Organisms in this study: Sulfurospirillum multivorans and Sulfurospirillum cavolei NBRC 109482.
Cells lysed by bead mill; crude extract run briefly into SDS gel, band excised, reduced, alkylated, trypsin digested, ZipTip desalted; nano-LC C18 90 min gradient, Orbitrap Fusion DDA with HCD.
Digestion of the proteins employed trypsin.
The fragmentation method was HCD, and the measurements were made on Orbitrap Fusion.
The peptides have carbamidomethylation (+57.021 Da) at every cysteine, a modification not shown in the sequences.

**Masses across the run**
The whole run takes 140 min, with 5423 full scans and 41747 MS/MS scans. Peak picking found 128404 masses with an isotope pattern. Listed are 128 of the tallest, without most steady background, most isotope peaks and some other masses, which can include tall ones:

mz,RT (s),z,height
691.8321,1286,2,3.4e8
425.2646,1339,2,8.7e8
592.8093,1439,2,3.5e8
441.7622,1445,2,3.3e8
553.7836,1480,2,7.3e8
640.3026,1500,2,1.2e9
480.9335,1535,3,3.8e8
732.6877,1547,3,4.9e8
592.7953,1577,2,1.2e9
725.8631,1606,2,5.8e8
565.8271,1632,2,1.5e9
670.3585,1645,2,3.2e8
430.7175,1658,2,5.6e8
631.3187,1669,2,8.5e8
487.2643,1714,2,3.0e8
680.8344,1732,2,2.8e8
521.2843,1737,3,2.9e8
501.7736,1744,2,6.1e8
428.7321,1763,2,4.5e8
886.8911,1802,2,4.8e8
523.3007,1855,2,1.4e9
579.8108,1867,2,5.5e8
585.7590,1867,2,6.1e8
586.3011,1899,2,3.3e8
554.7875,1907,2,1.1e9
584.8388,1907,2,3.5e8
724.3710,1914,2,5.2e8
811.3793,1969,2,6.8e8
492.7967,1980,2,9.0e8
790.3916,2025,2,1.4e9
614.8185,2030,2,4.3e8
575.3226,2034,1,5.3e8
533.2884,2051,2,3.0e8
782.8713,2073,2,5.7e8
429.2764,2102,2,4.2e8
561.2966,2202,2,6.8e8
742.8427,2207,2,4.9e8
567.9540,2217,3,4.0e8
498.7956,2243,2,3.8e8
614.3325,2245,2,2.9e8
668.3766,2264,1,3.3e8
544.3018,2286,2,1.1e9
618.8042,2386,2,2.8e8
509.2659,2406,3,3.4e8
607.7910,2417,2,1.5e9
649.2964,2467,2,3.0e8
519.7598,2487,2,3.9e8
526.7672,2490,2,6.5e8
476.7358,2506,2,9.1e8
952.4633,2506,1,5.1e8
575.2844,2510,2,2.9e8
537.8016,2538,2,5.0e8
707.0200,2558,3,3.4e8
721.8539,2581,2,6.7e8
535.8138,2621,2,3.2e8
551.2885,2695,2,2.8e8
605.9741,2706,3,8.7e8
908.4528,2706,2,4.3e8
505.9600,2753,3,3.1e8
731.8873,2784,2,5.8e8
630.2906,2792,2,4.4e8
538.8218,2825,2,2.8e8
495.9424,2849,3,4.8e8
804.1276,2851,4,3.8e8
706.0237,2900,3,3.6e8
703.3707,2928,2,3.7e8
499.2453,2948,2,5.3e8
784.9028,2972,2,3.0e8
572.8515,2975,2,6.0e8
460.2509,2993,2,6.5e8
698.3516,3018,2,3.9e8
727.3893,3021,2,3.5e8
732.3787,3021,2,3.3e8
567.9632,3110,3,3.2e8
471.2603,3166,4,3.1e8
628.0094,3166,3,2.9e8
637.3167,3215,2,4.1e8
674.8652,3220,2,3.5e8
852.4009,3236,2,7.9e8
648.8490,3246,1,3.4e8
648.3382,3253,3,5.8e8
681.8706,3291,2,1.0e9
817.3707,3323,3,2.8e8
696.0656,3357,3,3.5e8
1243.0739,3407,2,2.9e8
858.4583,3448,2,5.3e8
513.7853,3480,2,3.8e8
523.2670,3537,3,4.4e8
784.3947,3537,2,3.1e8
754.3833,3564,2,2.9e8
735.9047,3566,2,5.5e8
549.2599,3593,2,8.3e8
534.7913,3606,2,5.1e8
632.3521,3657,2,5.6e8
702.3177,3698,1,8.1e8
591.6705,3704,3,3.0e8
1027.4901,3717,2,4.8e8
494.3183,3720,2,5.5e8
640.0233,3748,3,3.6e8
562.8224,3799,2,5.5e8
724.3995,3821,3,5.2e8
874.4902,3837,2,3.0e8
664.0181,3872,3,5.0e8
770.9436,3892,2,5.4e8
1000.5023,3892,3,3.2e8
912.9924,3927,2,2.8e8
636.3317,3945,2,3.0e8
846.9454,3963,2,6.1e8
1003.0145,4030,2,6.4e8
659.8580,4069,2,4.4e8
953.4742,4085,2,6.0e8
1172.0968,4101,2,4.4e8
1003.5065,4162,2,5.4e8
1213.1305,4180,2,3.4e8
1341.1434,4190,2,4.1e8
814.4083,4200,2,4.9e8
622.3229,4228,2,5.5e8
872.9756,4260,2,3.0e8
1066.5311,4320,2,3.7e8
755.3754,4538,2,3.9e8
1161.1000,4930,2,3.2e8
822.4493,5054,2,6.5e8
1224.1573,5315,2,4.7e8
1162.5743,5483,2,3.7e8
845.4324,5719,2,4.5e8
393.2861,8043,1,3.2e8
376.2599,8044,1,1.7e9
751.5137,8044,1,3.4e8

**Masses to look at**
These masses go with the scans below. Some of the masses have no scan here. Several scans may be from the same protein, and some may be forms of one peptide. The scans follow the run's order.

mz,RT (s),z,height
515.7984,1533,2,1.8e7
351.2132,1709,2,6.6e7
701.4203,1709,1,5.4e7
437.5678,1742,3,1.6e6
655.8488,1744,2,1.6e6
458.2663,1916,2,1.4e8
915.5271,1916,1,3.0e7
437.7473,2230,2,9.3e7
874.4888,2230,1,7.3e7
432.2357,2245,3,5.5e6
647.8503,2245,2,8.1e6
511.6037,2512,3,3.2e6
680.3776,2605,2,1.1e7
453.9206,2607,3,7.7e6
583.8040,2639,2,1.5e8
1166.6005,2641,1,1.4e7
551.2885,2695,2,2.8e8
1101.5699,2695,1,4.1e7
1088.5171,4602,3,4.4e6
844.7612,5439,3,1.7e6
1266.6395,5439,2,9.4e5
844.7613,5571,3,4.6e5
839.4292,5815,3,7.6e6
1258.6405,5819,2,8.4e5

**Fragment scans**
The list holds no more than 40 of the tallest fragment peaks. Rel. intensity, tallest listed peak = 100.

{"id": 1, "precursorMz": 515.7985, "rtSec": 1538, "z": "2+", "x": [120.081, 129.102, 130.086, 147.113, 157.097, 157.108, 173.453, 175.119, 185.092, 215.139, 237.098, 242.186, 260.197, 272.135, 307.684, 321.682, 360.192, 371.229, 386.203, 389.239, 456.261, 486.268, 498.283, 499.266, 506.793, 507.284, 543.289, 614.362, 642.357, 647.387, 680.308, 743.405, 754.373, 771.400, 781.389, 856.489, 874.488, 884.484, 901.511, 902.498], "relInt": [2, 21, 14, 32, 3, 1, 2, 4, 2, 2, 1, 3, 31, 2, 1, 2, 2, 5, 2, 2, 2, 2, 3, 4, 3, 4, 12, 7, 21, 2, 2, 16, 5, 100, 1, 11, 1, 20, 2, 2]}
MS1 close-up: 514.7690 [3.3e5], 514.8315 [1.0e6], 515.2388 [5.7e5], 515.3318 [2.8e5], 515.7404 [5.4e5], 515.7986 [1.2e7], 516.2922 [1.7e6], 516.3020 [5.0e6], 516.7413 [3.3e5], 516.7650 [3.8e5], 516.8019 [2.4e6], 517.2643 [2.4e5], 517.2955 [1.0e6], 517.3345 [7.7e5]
Best candidate: RDITGVEIK (very strong)
Peak identities: 147.11 y1 | 260.20 y2 | 389.24 y3 | 874.49 y8 | 272.14 b2 | 486.27 b4 | 543.29 b5 | 642.36 b6 | 321.68 b6^2 | 771.40 b7 | 386.20 b7^2 | 884.48 b8 | 129.10 y1-H2O | 130.09 y1-NH3 | 242.19 y2-H2O | 371.23 y3-H2O | 754.37 b7-NH3 | 614.36 a6 | 743.41 a7 | 856.49 a8 | 506.79 p-H2O^2 | 507.28 p-NH3^2 | 157.10 int. GV | 215.14 int. IT

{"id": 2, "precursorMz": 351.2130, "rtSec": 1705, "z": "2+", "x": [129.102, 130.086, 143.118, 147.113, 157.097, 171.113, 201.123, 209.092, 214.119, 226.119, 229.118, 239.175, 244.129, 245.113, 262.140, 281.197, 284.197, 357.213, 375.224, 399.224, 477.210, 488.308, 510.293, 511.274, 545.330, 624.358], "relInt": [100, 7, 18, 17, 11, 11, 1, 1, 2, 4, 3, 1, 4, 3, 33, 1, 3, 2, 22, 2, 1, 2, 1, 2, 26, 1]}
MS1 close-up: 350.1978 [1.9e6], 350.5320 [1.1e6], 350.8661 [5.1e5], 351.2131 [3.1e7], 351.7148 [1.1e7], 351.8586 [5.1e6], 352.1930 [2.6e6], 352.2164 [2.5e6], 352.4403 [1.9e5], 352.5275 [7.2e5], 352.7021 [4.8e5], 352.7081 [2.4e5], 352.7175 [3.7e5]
Best candidate: GVGILDK (very strong)
Peak identities: 147.11 y1 | 262.14 y2 | 375.22 y3 | 488.31 y4 | 545.33 y5 | 157.10 b2 | 214.12 b3 | 130.09 y1-NH3 | 244.13 y2-H2O | 245.11 y2-NH3 | 357.21 y3-H2O | 129.10 a2 | 143.12 int. GI-CO | 171.11 int. GI | 201.12 int. LD-CO | 229.12 int. LD | 284.20 int. GIL | 399.22 int. GILD

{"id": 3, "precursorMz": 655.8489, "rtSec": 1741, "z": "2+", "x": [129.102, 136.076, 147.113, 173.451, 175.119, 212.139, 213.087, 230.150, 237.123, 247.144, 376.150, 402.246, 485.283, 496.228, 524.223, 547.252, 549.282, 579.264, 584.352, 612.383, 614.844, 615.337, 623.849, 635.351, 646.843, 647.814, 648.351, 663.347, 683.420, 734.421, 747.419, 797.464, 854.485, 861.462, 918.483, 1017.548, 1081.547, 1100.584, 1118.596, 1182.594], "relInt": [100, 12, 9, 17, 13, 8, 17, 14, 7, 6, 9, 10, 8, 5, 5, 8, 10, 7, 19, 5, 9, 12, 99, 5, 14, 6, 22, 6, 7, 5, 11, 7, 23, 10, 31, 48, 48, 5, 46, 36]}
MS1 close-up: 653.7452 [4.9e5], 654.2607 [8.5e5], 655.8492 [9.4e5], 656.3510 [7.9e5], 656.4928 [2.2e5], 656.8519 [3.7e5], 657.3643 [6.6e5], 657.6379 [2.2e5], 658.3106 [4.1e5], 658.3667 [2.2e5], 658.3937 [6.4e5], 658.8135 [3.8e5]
Best candidate: KTYGNVVM(ox)GGLR (very strong)
Peak identities: 175.12 y1 | 402.25 y4 | 549.28 y5 | 648.35 y6 | 747.42 y7 | 861.46 y8 | 918.48 y9 | 1081.55 y10 | 1182.59 y11 | 230.15 b2 | 663.35 b6 | 485.28 y5-CH4SO | 584.35 y6-CH4SO | 683.42 y7-CH4SO | 797.46 y8-CH4SO | 854.49 y9-CH4SO | 1017.55 y10-CH4SO | 1118.60 y11-CH4SO | 212.14 b2-H2O | 547.25 b5-NH3 | 635.35 a6 | 623.85 p-CH4SO^2 | 646.84 p-H2O^2 | 136.08 Imm-Y

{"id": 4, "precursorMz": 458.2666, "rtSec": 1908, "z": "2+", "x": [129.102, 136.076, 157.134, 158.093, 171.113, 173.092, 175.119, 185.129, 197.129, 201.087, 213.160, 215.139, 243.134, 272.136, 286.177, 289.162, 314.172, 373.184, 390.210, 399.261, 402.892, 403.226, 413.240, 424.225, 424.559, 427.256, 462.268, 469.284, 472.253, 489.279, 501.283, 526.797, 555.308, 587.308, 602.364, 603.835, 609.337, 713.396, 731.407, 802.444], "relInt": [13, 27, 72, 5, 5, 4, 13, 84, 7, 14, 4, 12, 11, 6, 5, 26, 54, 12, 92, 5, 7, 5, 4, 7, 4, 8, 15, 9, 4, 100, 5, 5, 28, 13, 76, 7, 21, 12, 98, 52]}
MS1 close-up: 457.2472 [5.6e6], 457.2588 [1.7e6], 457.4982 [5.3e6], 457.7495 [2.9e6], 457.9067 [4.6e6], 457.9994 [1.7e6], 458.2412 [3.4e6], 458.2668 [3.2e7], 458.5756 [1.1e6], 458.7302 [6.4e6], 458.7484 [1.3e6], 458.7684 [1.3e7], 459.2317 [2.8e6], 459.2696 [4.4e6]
Best candidate: LAELVTGGR (very strong)
Peak identities: 175.12 y1 | 289.16 y3 | 390.21 y4 | 489.28 y5 | 602.36 y6 | 731.41 y7 | 802.44 y8 | 185.13 b2 | 314.17 b3 | 427.26 b4 | 158.09 y1-NH3 | 272.14 y3-NH3 | 373.18 y4-NH3 | 472.25 y5-NH3 | 713.40 y7-H2O | 157.13 a2 | 286.18 a3 | 399.26 a4 | 173.09 int. AE-CO | 201.09 int. AE | 213.16 int. LV | 215.14 int. EL-CO | 243.13 int. EL | 413.24 int. AELV

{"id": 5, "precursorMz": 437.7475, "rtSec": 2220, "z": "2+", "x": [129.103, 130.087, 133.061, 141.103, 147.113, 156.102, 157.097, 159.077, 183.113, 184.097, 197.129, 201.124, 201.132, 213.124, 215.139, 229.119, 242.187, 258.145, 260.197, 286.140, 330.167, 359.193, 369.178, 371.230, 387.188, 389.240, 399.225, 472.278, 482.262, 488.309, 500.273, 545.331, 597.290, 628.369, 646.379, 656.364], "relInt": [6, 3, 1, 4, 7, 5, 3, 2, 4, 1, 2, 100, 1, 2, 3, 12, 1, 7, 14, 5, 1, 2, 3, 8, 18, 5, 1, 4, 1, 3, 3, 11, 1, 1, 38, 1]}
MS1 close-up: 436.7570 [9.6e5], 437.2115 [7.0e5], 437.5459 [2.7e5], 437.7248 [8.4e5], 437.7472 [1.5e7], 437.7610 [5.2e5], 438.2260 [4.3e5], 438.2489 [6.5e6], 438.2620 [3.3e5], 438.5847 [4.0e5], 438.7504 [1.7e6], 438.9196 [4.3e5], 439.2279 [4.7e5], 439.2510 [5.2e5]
Relative to scan 1, the neutral mass is about 156.10 Da lighter. Shared peaks include that scan's y1, y2 and y3. Shifted by that mass: that scan's b4 to 330.17 (b3 here), b5 to 387.19 (b4 here).
Best candidate: DITGVEIK (very strong)
Peak identities: 147.11 y1 | 260.20 y2 | 389.24 y3 | 488.31 y4 | 545.33 y5 | 646.38 y6 | 229.12 b2 | 330.17 b3 | 387.19 b4 | 129.10 y1-H2O | 130.09 y1-NH3 | 242.19 y2-H2O | 371.23 y3-H2O | 628.37 y6-H2O | 369.18 b4-H2O | 597.29 b6-H2O | 201.12 a2 | 359.19 a4 | 157.10 int. GV | 159.08 int. TG | 197.13 int. IT-H2O | 215.14 int. IT | 258.15 int. TGV | 286.14 int. GVE | 399.23 int. GVEI

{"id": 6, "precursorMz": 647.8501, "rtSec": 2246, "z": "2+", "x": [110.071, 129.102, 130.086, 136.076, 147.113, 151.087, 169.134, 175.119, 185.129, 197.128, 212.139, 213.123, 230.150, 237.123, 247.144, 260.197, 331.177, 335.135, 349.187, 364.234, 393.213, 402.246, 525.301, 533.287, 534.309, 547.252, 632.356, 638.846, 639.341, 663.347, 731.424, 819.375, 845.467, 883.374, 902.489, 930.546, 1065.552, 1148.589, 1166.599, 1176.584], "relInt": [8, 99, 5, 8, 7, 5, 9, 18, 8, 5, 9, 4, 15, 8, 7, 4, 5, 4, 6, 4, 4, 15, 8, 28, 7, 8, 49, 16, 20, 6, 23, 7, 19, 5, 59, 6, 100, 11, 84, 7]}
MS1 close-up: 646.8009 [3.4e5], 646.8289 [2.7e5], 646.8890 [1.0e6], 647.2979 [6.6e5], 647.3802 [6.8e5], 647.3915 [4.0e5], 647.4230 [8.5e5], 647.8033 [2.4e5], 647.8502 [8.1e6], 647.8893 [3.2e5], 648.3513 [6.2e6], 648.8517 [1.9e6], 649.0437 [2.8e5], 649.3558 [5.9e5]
Relative to scan 3, this peptide measures about 16.00 Da lighter. Recurring here: that scan's b2, b6, y1 and y4. Shifted by that mass: scan 3's y5 to 533.29, y6 to 632.36, y7 to 731.42, y8 to 845.47, y9 to 902.49.
Best candidate: KTYGNVVMGGLR (very strong)
Peak identities: 175.12 y1 | 402.25 y4 | 533.29 y5 | 632.36 y6 | 731.42 y7 | 845.47 y8 | 902.49 y9 | 1065.55 y10 | 1166.60 y11 | 230.15 b2 | 393.21 b3 | 663.35 b6 | 1148.59 y11-H2O | 212.14 b2-H2O | 213.12 b2-NH3 | 547.25 b5-NH3 | 638.85 p-H2O^2 | 639.34 p-NH3^2 | 335.14 int. YGN | 136.08 Imm-Y

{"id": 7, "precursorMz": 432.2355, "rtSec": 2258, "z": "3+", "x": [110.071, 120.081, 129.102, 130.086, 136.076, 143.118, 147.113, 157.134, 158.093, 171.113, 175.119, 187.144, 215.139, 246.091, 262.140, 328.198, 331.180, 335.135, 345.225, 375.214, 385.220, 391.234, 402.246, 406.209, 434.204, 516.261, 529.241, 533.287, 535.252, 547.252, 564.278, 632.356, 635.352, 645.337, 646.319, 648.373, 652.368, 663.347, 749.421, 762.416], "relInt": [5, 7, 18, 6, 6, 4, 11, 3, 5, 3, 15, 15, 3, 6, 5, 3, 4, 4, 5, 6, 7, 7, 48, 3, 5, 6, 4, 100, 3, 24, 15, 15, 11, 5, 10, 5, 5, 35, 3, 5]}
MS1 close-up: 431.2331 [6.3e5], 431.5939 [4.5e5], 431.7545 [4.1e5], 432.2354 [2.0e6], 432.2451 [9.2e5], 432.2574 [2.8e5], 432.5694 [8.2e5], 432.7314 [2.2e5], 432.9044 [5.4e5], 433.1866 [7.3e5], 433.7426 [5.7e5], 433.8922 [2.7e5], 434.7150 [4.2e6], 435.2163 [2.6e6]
Same neutral mass as scan 6, at another charge and at about the same time. Recurring here: scan 6's b6, y1, y4, y5 and y6.
Best candidate: KTYGNVVMGGLR (very strong)
Peak identities: 175.12 y1 | 345.23 y3 | 402.25 y4 | 533.29 y5 | 632.36 y6 | 564.28 b5 | 663.35 b6 | 762.42 b7 | 158.09 y1-NH3 | 328.20 y3-NH3 | 385.22 y4-NH3 | 516.26 y5-NH3 | 547.25 b5-NH3 | 645.34 b6-H2O | 646.32 b6-NH3 | 635.35 a6 | 143.12 int. GL-CO | 171.11 int. GL | 246.09 int. MGG | 335.14 int. YGN | 434.20 int. YGNV | 136.08 Imm-Y

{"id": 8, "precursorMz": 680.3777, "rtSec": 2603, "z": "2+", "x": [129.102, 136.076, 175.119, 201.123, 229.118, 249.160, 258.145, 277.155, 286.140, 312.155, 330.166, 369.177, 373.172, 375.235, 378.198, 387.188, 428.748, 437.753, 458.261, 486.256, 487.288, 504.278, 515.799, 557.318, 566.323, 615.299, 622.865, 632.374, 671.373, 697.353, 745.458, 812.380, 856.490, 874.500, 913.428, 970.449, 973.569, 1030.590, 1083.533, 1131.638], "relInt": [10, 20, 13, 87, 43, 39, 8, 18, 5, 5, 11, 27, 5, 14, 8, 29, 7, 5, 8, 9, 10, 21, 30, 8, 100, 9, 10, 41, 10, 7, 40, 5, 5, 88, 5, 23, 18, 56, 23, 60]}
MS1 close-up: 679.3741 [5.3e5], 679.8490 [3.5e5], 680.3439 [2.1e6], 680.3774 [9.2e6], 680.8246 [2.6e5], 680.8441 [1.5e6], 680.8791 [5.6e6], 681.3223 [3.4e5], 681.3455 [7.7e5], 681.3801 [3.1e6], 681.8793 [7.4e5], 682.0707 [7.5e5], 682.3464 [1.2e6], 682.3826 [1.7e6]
Relative to scan 5, the neutral mass is about 485.26 Da heavier. Shared peaks include that scan's b2, b3 and b4. Shifted by that mass: scan 5's y1 to 632.37 (y5 here), y2 to 745.46 (y6 here), y3 to 874.50 (y7 here), y4 to 973.57 (y8 here), y5 to 1030.59 (y9 here).
Best candidate: DITGVEIKESLR (very strong)
Peak identities: 175.12 y1 | 375.24 y3 | 504.28 y4 | 632.37 y5 | 745.46 y6 | 874.50 y7 | 437.75 y7^2 | 973.57 y8 | 487.29 y8^2 | 1030.59 y9 | 515.80 y9^2 | 1131.64 y10 | 566.32 y10^2 | 622.87 y11^2 | 229.12 b2 | 330.17 b3 | 387.19 b4 | 486.26 b5 | 615.30 b6 | 557.32 y10-H2O^2 | 312.16 b3-H2O | 369.18 b4-H2O | 201.12 a2 | 458.26 a5 | 671.37 p-H2O^2 | 258.15 int. KE | 286.14 int. GVE
Another precursor seems to contribute: YIIGTDGYVSSGK, 2+, precursor 680.34. Ions: 277.16 b2 | 378.20 y4 | 697.35 y7 | 812.38 y8 | 913.43 y9 | 970.45 y10 | 1083.53 y11

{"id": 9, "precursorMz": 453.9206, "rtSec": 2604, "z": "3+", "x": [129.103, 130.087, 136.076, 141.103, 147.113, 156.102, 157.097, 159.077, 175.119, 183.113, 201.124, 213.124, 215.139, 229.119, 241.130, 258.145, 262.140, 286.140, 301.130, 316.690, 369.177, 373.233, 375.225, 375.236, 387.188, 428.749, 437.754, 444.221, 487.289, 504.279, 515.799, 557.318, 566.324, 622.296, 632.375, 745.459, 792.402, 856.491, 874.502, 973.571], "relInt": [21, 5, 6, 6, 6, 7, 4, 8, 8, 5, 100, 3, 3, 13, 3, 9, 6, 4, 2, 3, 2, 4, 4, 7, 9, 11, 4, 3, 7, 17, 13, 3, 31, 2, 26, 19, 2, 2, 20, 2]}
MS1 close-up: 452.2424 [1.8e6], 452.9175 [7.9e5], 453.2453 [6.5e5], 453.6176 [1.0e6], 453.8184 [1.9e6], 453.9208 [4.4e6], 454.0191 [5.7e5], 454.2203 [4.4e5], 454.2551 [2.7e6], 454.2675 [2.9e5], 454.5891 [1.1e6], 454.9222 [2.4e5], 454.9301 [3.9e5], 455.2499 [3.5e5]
The same neutral mass as scan 8, at another charge and at about the same time. Recurring here: that scan's y5, y6, y7, y7^2, y8, y8^2, y9^2 and y10^2.
Best candidate: DITGVEIKESLR (very strong)
Peak identities: 175.12 y1 | 375.24 y3 | 504.28 y4 | 632.38 y5 | 316.69 y5^2 | 745.46 y6 | 373.23 y6^2 | 874.50 y7 | 437.75 y7^2 | 973.57 y8 | 487.29 y8^2 | 515.80 y9^2 | 566.32 y10^2 | 229.12 b2 | 387.19 b4 | 557.32 y10-H2O^2 | 369.18 b4-H2O | 201.12 a2 | 129.10 int. GV-CO | 157.10 int. GV | 159.08 int. TG | 215.14 int. IT | 258.15 int. KE | 286.14 int. GVE

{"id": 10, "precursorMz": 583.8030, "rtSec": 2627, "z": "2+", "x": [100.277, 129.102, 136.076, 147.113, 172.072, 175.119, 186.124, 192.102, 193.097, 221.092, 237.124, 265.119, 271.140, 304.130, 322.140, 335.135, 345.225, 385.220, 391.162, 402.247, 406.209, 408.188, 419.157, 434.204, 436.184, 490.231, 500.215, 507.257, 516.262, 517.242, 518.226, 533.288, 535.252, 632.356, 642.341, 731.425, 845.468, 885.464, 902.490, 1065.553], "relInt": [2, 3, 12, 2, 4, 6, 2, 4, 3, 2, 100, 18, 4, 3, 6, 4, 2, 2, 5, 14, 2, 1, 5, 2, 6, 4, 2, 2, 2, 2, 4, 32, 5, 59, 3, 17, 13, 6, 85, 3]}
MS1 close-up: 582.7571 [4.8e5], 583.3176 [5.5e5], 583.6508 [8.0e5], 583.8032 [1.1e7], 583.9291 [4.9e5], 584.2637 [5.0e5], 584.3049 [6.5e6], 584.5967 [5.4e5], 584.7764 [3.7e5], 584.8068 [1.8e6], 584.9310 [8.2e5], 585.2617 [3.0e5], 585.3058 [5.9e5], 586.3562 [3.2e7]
Relative to scan 7, the neutral mass is about 128.09 Da lighter. Shared peaks include that scan's y1, y3, y4, y5 and y6. Shifted by that mass: scan 7's b5 to 436.18 (b4 here), b6 to 535.25 (b5 here).
Best candidate: TYGNVVMGGLR (very strong)
Peak identities: 175.12 y1 | 345.23 y3 | 402.25 y4 | 533.29 y5 | 632.36 y6 | 731.43 y7 | 845.47 y8 | 902.49 y9 | 1065.55 y10 | 265.12 b2 | 322.14 b3 | 436.18 b4 | 535.25 b5 | 385.22 y4-NH3 | 516.26 y5-NH3 | 885.46 y9-NH3 | 304.13 b3-H2O | 419.16 b4-NH3 | 517.24 b5-H2O | 518.23 b5-NH3 | 237.12 a2 | 408.19 a4 | 507.26 a5 | 172.07 int. GN | 193.10 int. YG-CO | 221.09 int. YG | 271.14 int. GNV | 335.14 int. YGN | 434.20 int. YGNV | 136.08 Imm-Y

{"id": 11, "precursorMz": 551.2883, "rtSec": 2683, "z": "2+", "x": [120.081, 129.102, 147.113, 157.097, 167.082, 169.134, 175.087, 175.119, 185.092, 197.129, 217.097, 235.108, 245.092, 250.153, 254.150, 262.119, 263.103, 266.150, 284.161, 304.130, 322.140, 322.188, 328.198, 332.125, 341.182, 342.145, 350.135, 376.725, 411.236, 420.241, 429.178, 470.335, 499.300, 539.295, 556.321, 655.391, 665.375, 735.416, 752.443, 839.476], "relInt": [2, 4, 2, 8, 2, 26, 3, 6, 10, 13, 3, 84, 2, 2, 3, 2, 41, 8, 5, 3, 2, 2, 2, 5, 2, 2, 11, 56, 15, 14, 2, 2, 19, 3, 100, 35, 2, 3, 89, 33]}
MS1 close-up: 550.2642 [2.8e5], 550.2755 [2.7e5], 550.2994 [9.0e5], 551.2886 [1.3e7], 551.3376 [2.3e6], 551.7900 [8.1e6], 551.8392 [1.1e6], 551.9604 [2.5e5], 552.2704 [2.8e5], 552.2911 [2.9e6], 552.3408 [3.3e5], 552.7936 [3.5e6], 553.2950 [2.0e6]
Best candidate: DFSPVGPNIR (very strong)
Peak identities: 175.12 y1 | 499.30 y4 | 556.32 y5 | 655.39 y6 | 328.20 y6^2 | 752.44 y7 | 376.73 y7^2 | 839.48 y8 | 420.24 y8^2 | 263.10 b2 | 350.14 b3 | 539.30 y5-NH3 | 735.42 y7-NH3 | 411.24 y8-H2O^2 | 245.09 b2-H2O | 332.13 b3-H2O | 429.18 b4-H2O | 235.11 a2 | 322.14 a3 | 129.10 int. VG-CO | 157.10 int. VG | 167.08 int. SP-H2O | 169.13 int. PV-CO | 185.09 int. SP | 197.13 int. PV | 254.15 int. PVG | 266.15 int. SPV-H2O | 284.16 int. SPV | 341.18 int. SPVG | 120.08 Imm-F

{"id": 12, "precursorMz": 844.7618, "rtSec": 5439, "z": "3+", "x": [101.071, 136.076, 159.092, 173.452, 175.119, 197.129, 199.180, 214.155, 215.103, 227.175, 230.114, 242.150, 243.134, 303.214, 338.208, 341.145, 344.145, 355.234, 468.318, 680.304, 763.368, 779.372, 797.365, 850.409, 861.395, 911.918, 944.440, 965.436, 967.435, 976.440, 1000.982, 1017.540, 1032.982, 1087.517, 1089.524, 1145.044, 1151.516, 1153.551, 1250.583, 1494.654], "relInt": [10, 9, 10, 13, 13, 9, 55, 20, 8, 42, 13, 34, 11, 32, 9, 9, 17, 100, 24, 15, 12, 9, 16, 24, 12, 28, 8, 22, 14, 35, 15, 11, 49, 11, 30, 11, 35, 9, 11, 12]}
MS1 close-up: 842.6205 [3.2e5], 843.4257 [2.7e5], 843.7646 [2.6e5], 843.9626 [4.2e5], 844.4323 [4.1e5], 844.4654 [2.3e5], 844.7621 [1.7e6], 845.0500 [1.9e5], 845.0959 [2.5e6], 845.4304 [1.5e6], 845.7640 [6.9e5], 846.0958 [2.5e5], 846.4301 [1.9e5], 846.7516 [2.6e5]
Best candidate: ILQIIETQVDEVWDAVM(ox)DDKR (very strong)
Peak identities: 175.12 y1 | 303.21 y2 | 680.30 y5 | 779.37 y6 | 850.41 y7 | 965.44 y8 | 1151.52 y9 | 1250.58 y10 | 1494.65 y12 | 797.37 y13^2 | 861.40 y14^2 | 911.92 y15^2 | 976.44 y16^2 | 1032.98 y17^2 | 1089.52 y18^2 | 1153.55 y19^2 | 227.18 b2 | 355.23 b3 | 468.32 b4 | 1087.52 y9-CH4SO | 944.44 y16-CH4SO^2 | 967.44 y16-H2O^2 | 1000.98 y17-CH4SO^2 | 1145.04 y19-NH3^2 | 338.21 b3-NH3 | 199.18 a2 | 214.16 int. LQ-CO | 215.10 int. VD | 230.11 int. TQ | 242.15 int. LQ | 243.13 int. IE | 344.15 int. VDE | 101.07 Imm-Q | 159.09 Imm-W

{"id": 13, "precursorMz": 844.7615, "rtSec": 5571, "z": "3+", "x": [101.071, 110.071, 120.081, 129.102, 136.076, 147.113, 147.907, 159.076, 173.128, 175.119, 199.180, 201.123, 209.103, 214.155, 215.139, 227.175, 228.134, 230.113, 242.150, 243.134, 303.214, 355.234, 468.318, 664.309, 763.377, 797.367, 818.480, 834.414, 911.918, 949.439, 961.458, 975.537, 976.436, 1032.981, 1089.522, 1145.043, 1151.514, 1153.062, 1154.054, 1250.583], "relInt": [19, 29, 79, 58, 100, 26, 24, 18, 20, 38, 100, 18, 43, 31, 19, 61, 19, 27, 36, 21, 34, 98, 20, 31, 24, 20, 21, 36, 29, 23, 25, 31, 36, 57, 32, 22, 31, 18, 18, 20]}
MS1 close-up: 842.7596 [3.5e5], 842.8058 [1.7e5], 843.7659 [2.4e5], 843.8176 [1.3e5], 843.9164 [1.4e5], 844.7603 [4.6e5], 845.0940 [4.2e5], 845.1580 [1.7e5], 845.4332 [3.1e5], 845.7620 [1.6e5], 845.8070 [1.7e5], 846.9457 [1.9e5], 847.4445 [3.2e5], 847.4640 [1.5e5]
The same precursor as scan 12, but 2 min later. A modification may sit on another residue here, which would move the fragments between the two sites. Shared peaks include scan 12's y2, y9, y10, y13^2, y15^2, y16^2, y17^2 and y18^2.
Best candidate: ILQIIETQVDEVW(ox)DAVMDDKR (very strong)
Peak identities: 175.12 y1 | 303.21 y2 | 664.31 y5 | 763.38 y6 | 834.41 y7 | 949.44 y8 | 1151.51 y9 | 1250.58 y10 | 797.37 y13^2 | 911.92 y15^2 | 976.44 y16^2 | 1032.98 y17^2 | 1089.52 y18^2 | 227.18 b2 | 355.23 b3 | 468.32 b4 | 1145.04 y19-NH3^2 | 199.18 a2 | 214.16 int. LQ-CO | 215.14 int. IE-CO | 228.13 int. QV | 230.11 int. TQ | 242.15 int. LQ | 243.13 int. IE | 101.07 Imm-Q

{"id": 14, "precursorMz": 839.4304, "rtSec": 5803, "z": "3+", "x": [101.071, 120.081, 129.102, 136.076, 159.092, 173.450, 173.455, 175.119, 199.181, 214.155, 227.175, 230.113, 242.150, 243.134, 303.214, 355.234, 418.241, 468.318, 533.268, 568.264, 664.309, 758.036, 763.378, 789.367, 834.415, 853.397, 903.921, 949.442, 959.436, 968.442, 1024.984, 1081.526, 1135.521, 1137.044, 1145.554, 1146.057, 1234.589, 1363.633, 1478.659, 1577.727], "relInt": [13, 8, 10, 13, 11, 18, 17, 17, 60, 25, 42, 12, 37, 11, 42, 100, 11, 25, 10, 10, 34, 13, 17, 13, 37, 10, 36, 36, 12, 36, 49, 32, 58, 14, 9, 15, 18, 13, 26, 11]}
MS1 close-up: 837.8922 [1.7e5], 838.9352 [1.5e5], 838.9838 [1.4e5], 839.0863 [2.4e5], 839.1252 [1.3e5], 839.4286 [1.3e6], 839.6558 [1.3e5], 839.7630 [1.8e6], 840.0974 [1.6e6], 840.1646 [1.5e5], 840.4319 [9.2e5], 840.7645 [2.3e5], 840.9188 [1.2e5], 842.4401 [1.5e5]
Relative to scan 13, the neutral mass is about 15.99 Da lighter. Shared peaks include scan 13's b3, b4, y1, y2, y5, y6, y7 and y8. Shifted by that mass, divided by the ion's charge: that scan's y9 to 1135.52, y10 to 1234.59, y13^2 to 789.37, y15^2 to 903.92, y16^2 to 968.44.
Best candidate: ILQIIETQVDEVWDAVMDDKR (very strong)
Peak identities: 175.12 y1 | 303.21 y2 | 418.24 y3 | 533.27 y4 | 664.31 y5 | 763.38 y6 | 834.42 y7 | 949.44 y8 | 1135.52 y9 | 568.26 y9^2 | 1234.59 y10 | 1363.63 y11 | 1478.66 y12 | 1577.73 y13 | 789.37 y13^2 | 853.40 y14^2 | 903.92 y15^2 | 968.44 y16^2 | 1024.98 y17^2 | 1081.53 y18^2 | 1145.55 y19^2 | 227.18 b2 | 355.23 b3 | 468.32 b4 | 959.44 y16-H2O^2 | 1137.04 y19-NH3^2 | 199.18 a2 | 214.16 int. LQ-CO | 230.11 int. TQ | 242.15 int. LQ | 243.13 int. IE | 101.07 Imm-Q | 159.09 Imm-W | 1146.06 y19^2+i

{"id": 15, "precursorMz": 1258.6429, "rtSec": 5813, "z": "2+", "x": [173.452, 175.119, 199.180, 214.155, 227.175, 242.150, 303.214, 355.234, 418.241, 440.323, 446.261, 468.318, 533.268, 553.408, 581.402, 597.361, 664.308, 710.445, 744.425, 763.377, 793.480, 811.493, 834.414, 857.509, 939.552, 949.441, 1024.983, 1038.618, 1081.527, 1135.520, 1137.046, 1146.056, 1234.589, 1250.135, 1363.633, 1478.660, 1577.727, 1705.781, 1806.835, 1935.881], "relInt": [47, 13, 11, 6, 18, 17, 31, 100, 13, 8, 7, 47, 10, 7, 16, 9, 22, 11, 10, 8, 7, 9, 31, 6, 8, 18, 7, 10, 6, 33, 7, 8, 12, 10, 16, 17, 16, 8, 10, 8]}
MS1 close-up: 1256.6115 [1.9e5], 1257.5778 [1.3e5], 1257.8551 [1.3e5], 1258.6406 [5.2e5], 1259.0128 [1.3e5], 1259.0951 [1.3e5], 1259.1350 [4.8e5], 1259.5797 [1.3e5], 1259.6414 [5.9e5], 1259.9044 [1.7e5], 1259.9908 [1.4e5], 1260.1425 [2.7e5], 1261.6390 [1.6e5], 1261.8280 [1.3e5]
Same neutral mass as scan 14, at another charge and at about the same time. Shared peaks include scan 14's y8, y9, y10, y11, y12, y13, y17^2 and y18^2.
Best candidate: ILQIIETQVDEVWDAVMDDKR (very strong)
Peak identities: 175.12 y1 | 303.21 y2 | 418.24 y3 | 533.27 y4 | 664.31 y5 | 763.38 y6 | 834.41 y7 | 949.44 y8 | 1135.52 y9 | 1234.59 y10 | 1363.63 y11 | 1478.66 y12 | 1577.73 y13 | 1705.78 y14 | 1806.84 y15 | 1935.88 y16 | 1024.98 y17^2 | 1081.53 y18^2 | 227.18 b2 | 355.23 b3 | 468.32 b4 | 581.40 b5 | 710.45 b6 | 811.49 b7 | 939.55 b8 | 1038.62 b9 | 1137.05 y19-NH3^2 | 793.48 b7-H2O | 199.18 a2 | 440.32 a4 | 553.41 a5 | 1250.14 p-NH3^2 | 214.16 int. LQ-CO | 242.15 int. LQ

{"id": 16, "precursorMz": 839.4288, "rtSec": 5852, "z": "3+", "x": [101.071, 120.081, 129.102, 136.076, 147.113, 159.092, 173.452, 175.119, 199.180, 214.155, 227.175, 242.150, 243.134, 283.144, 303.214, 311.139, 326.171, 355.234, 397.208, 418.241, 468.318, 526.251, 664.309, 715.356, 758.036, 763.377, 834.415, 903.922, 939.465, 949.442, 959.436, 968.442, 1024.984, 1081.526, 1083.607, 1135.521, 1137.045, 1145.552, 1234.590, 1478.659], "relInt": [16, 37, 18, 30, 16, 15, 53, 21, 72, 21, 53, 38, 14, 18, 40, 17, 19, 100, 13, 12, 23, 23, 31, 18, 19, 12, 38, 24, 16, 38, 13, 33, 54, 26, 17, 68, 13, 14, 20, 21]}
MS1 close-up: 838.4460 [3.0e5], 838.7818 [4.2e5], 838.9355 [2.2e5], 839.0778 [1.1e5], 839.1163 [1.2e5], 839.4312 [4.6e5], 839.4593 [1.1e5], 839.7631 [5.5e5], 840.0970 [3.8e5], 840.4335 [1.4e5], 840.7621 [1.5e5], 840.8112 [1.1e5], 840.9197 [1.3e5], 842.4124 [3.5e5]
The same precursor as scan 14. Shared peaks include that scan's y9, y10, y12, y15^2, y16^2, y17^2, y18^2 and y19^2.
Best candidate: ILQIIETQVDEVWDAVMDDKR (very strong)
Peak identities: 175.12 y1 | 303.21 y2 | 418.24 y3 | 664.31 y5 | 763.38 y6 | 834.42 y7 | 949.44 y8 | 1135.52 y9 | 1234.59 y10 | 1478.66 y12 | 903.92 y15^2 | 968.44 y16^2 | 1024.98 y17^2 | 1081.53 y18^2 | 1145.55 y19^2 | 227.18 b2 | 355.23 b3 | 468.32 b4 | 959.44 y16-H2O^2 | 1137.05 y19-NH3^2 | 199.18 a2 | 214.16 int. LQ-CO | 242.15 int. LQ | 243.13 int. IE | 101.07 Imm-Q | 159.09 Imm-W

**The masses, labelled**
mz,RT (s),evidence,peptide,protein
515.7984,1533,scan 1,RDITGVEIK,hyfG
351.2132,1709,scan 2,GVGILDK,hyfG
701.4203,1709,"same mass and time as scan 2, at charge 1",GVGILDK,hyfG
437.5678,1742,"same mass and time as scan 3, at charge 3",KTYGNVVM(ox)GGLR,hyfG
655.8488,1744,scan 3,KTYGNVVM(ox)GGLR,hyfG
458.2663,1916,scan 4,LAELVTGGR,hyfG
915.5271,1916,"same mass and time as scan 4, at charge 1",LAELVTGGR,hyfG
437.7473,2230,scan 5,DITGVEIK,hyfG
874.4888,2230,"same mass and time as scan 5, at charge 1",DITGVEIK,hyfG
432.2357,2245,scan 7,KTYGNVVMGGLR,hyfG
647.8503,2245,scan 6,KTYGNVVMGGLR,hyfG
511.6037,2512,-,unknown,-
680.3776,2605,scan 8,DITGVEIKESLR,hyfG
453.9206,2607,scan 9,DITGVEIKESLR,hyfG
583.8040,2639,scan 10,TYGNVVMGGLR,hyfG
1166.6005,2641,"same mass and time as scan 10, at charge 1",TYGNVVMGGLR,hyfG
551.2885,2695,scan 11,DFSPVGPNIR,hyfG
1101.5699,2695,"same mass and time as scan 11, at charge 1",DFSPVGPNIR,hyfG
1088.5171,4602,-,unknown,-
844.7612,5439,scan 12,ILQIIETQVDEVWDAVM(ox)DDKR,hyfG
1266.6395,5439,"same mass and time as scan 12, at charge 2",ILQIIETQVDEVWDAVM(ox)DDKR,hyfG
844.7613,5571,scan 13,ILQIIETQVDEVW(ox)DAVMDDKR,hyfG
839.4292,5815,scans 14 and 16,ILQIIETQVDEVWDAVMDDKR,hyfG
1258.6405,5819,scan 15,ILQIIETQVDEVWDAVMDDKR,hyfG

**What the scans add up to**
- Scans 1, 2, 3, 4, 5, 6, 7, 8, 9, 10, 11, 12, 13, 14, 15 and 16: 9 peptides of Hydrogenase-4 component G, large subunit (hyfG, A0AA86ANG5). These scans cover residues 320-374, 381-387 and 392-401 of its 579 residues.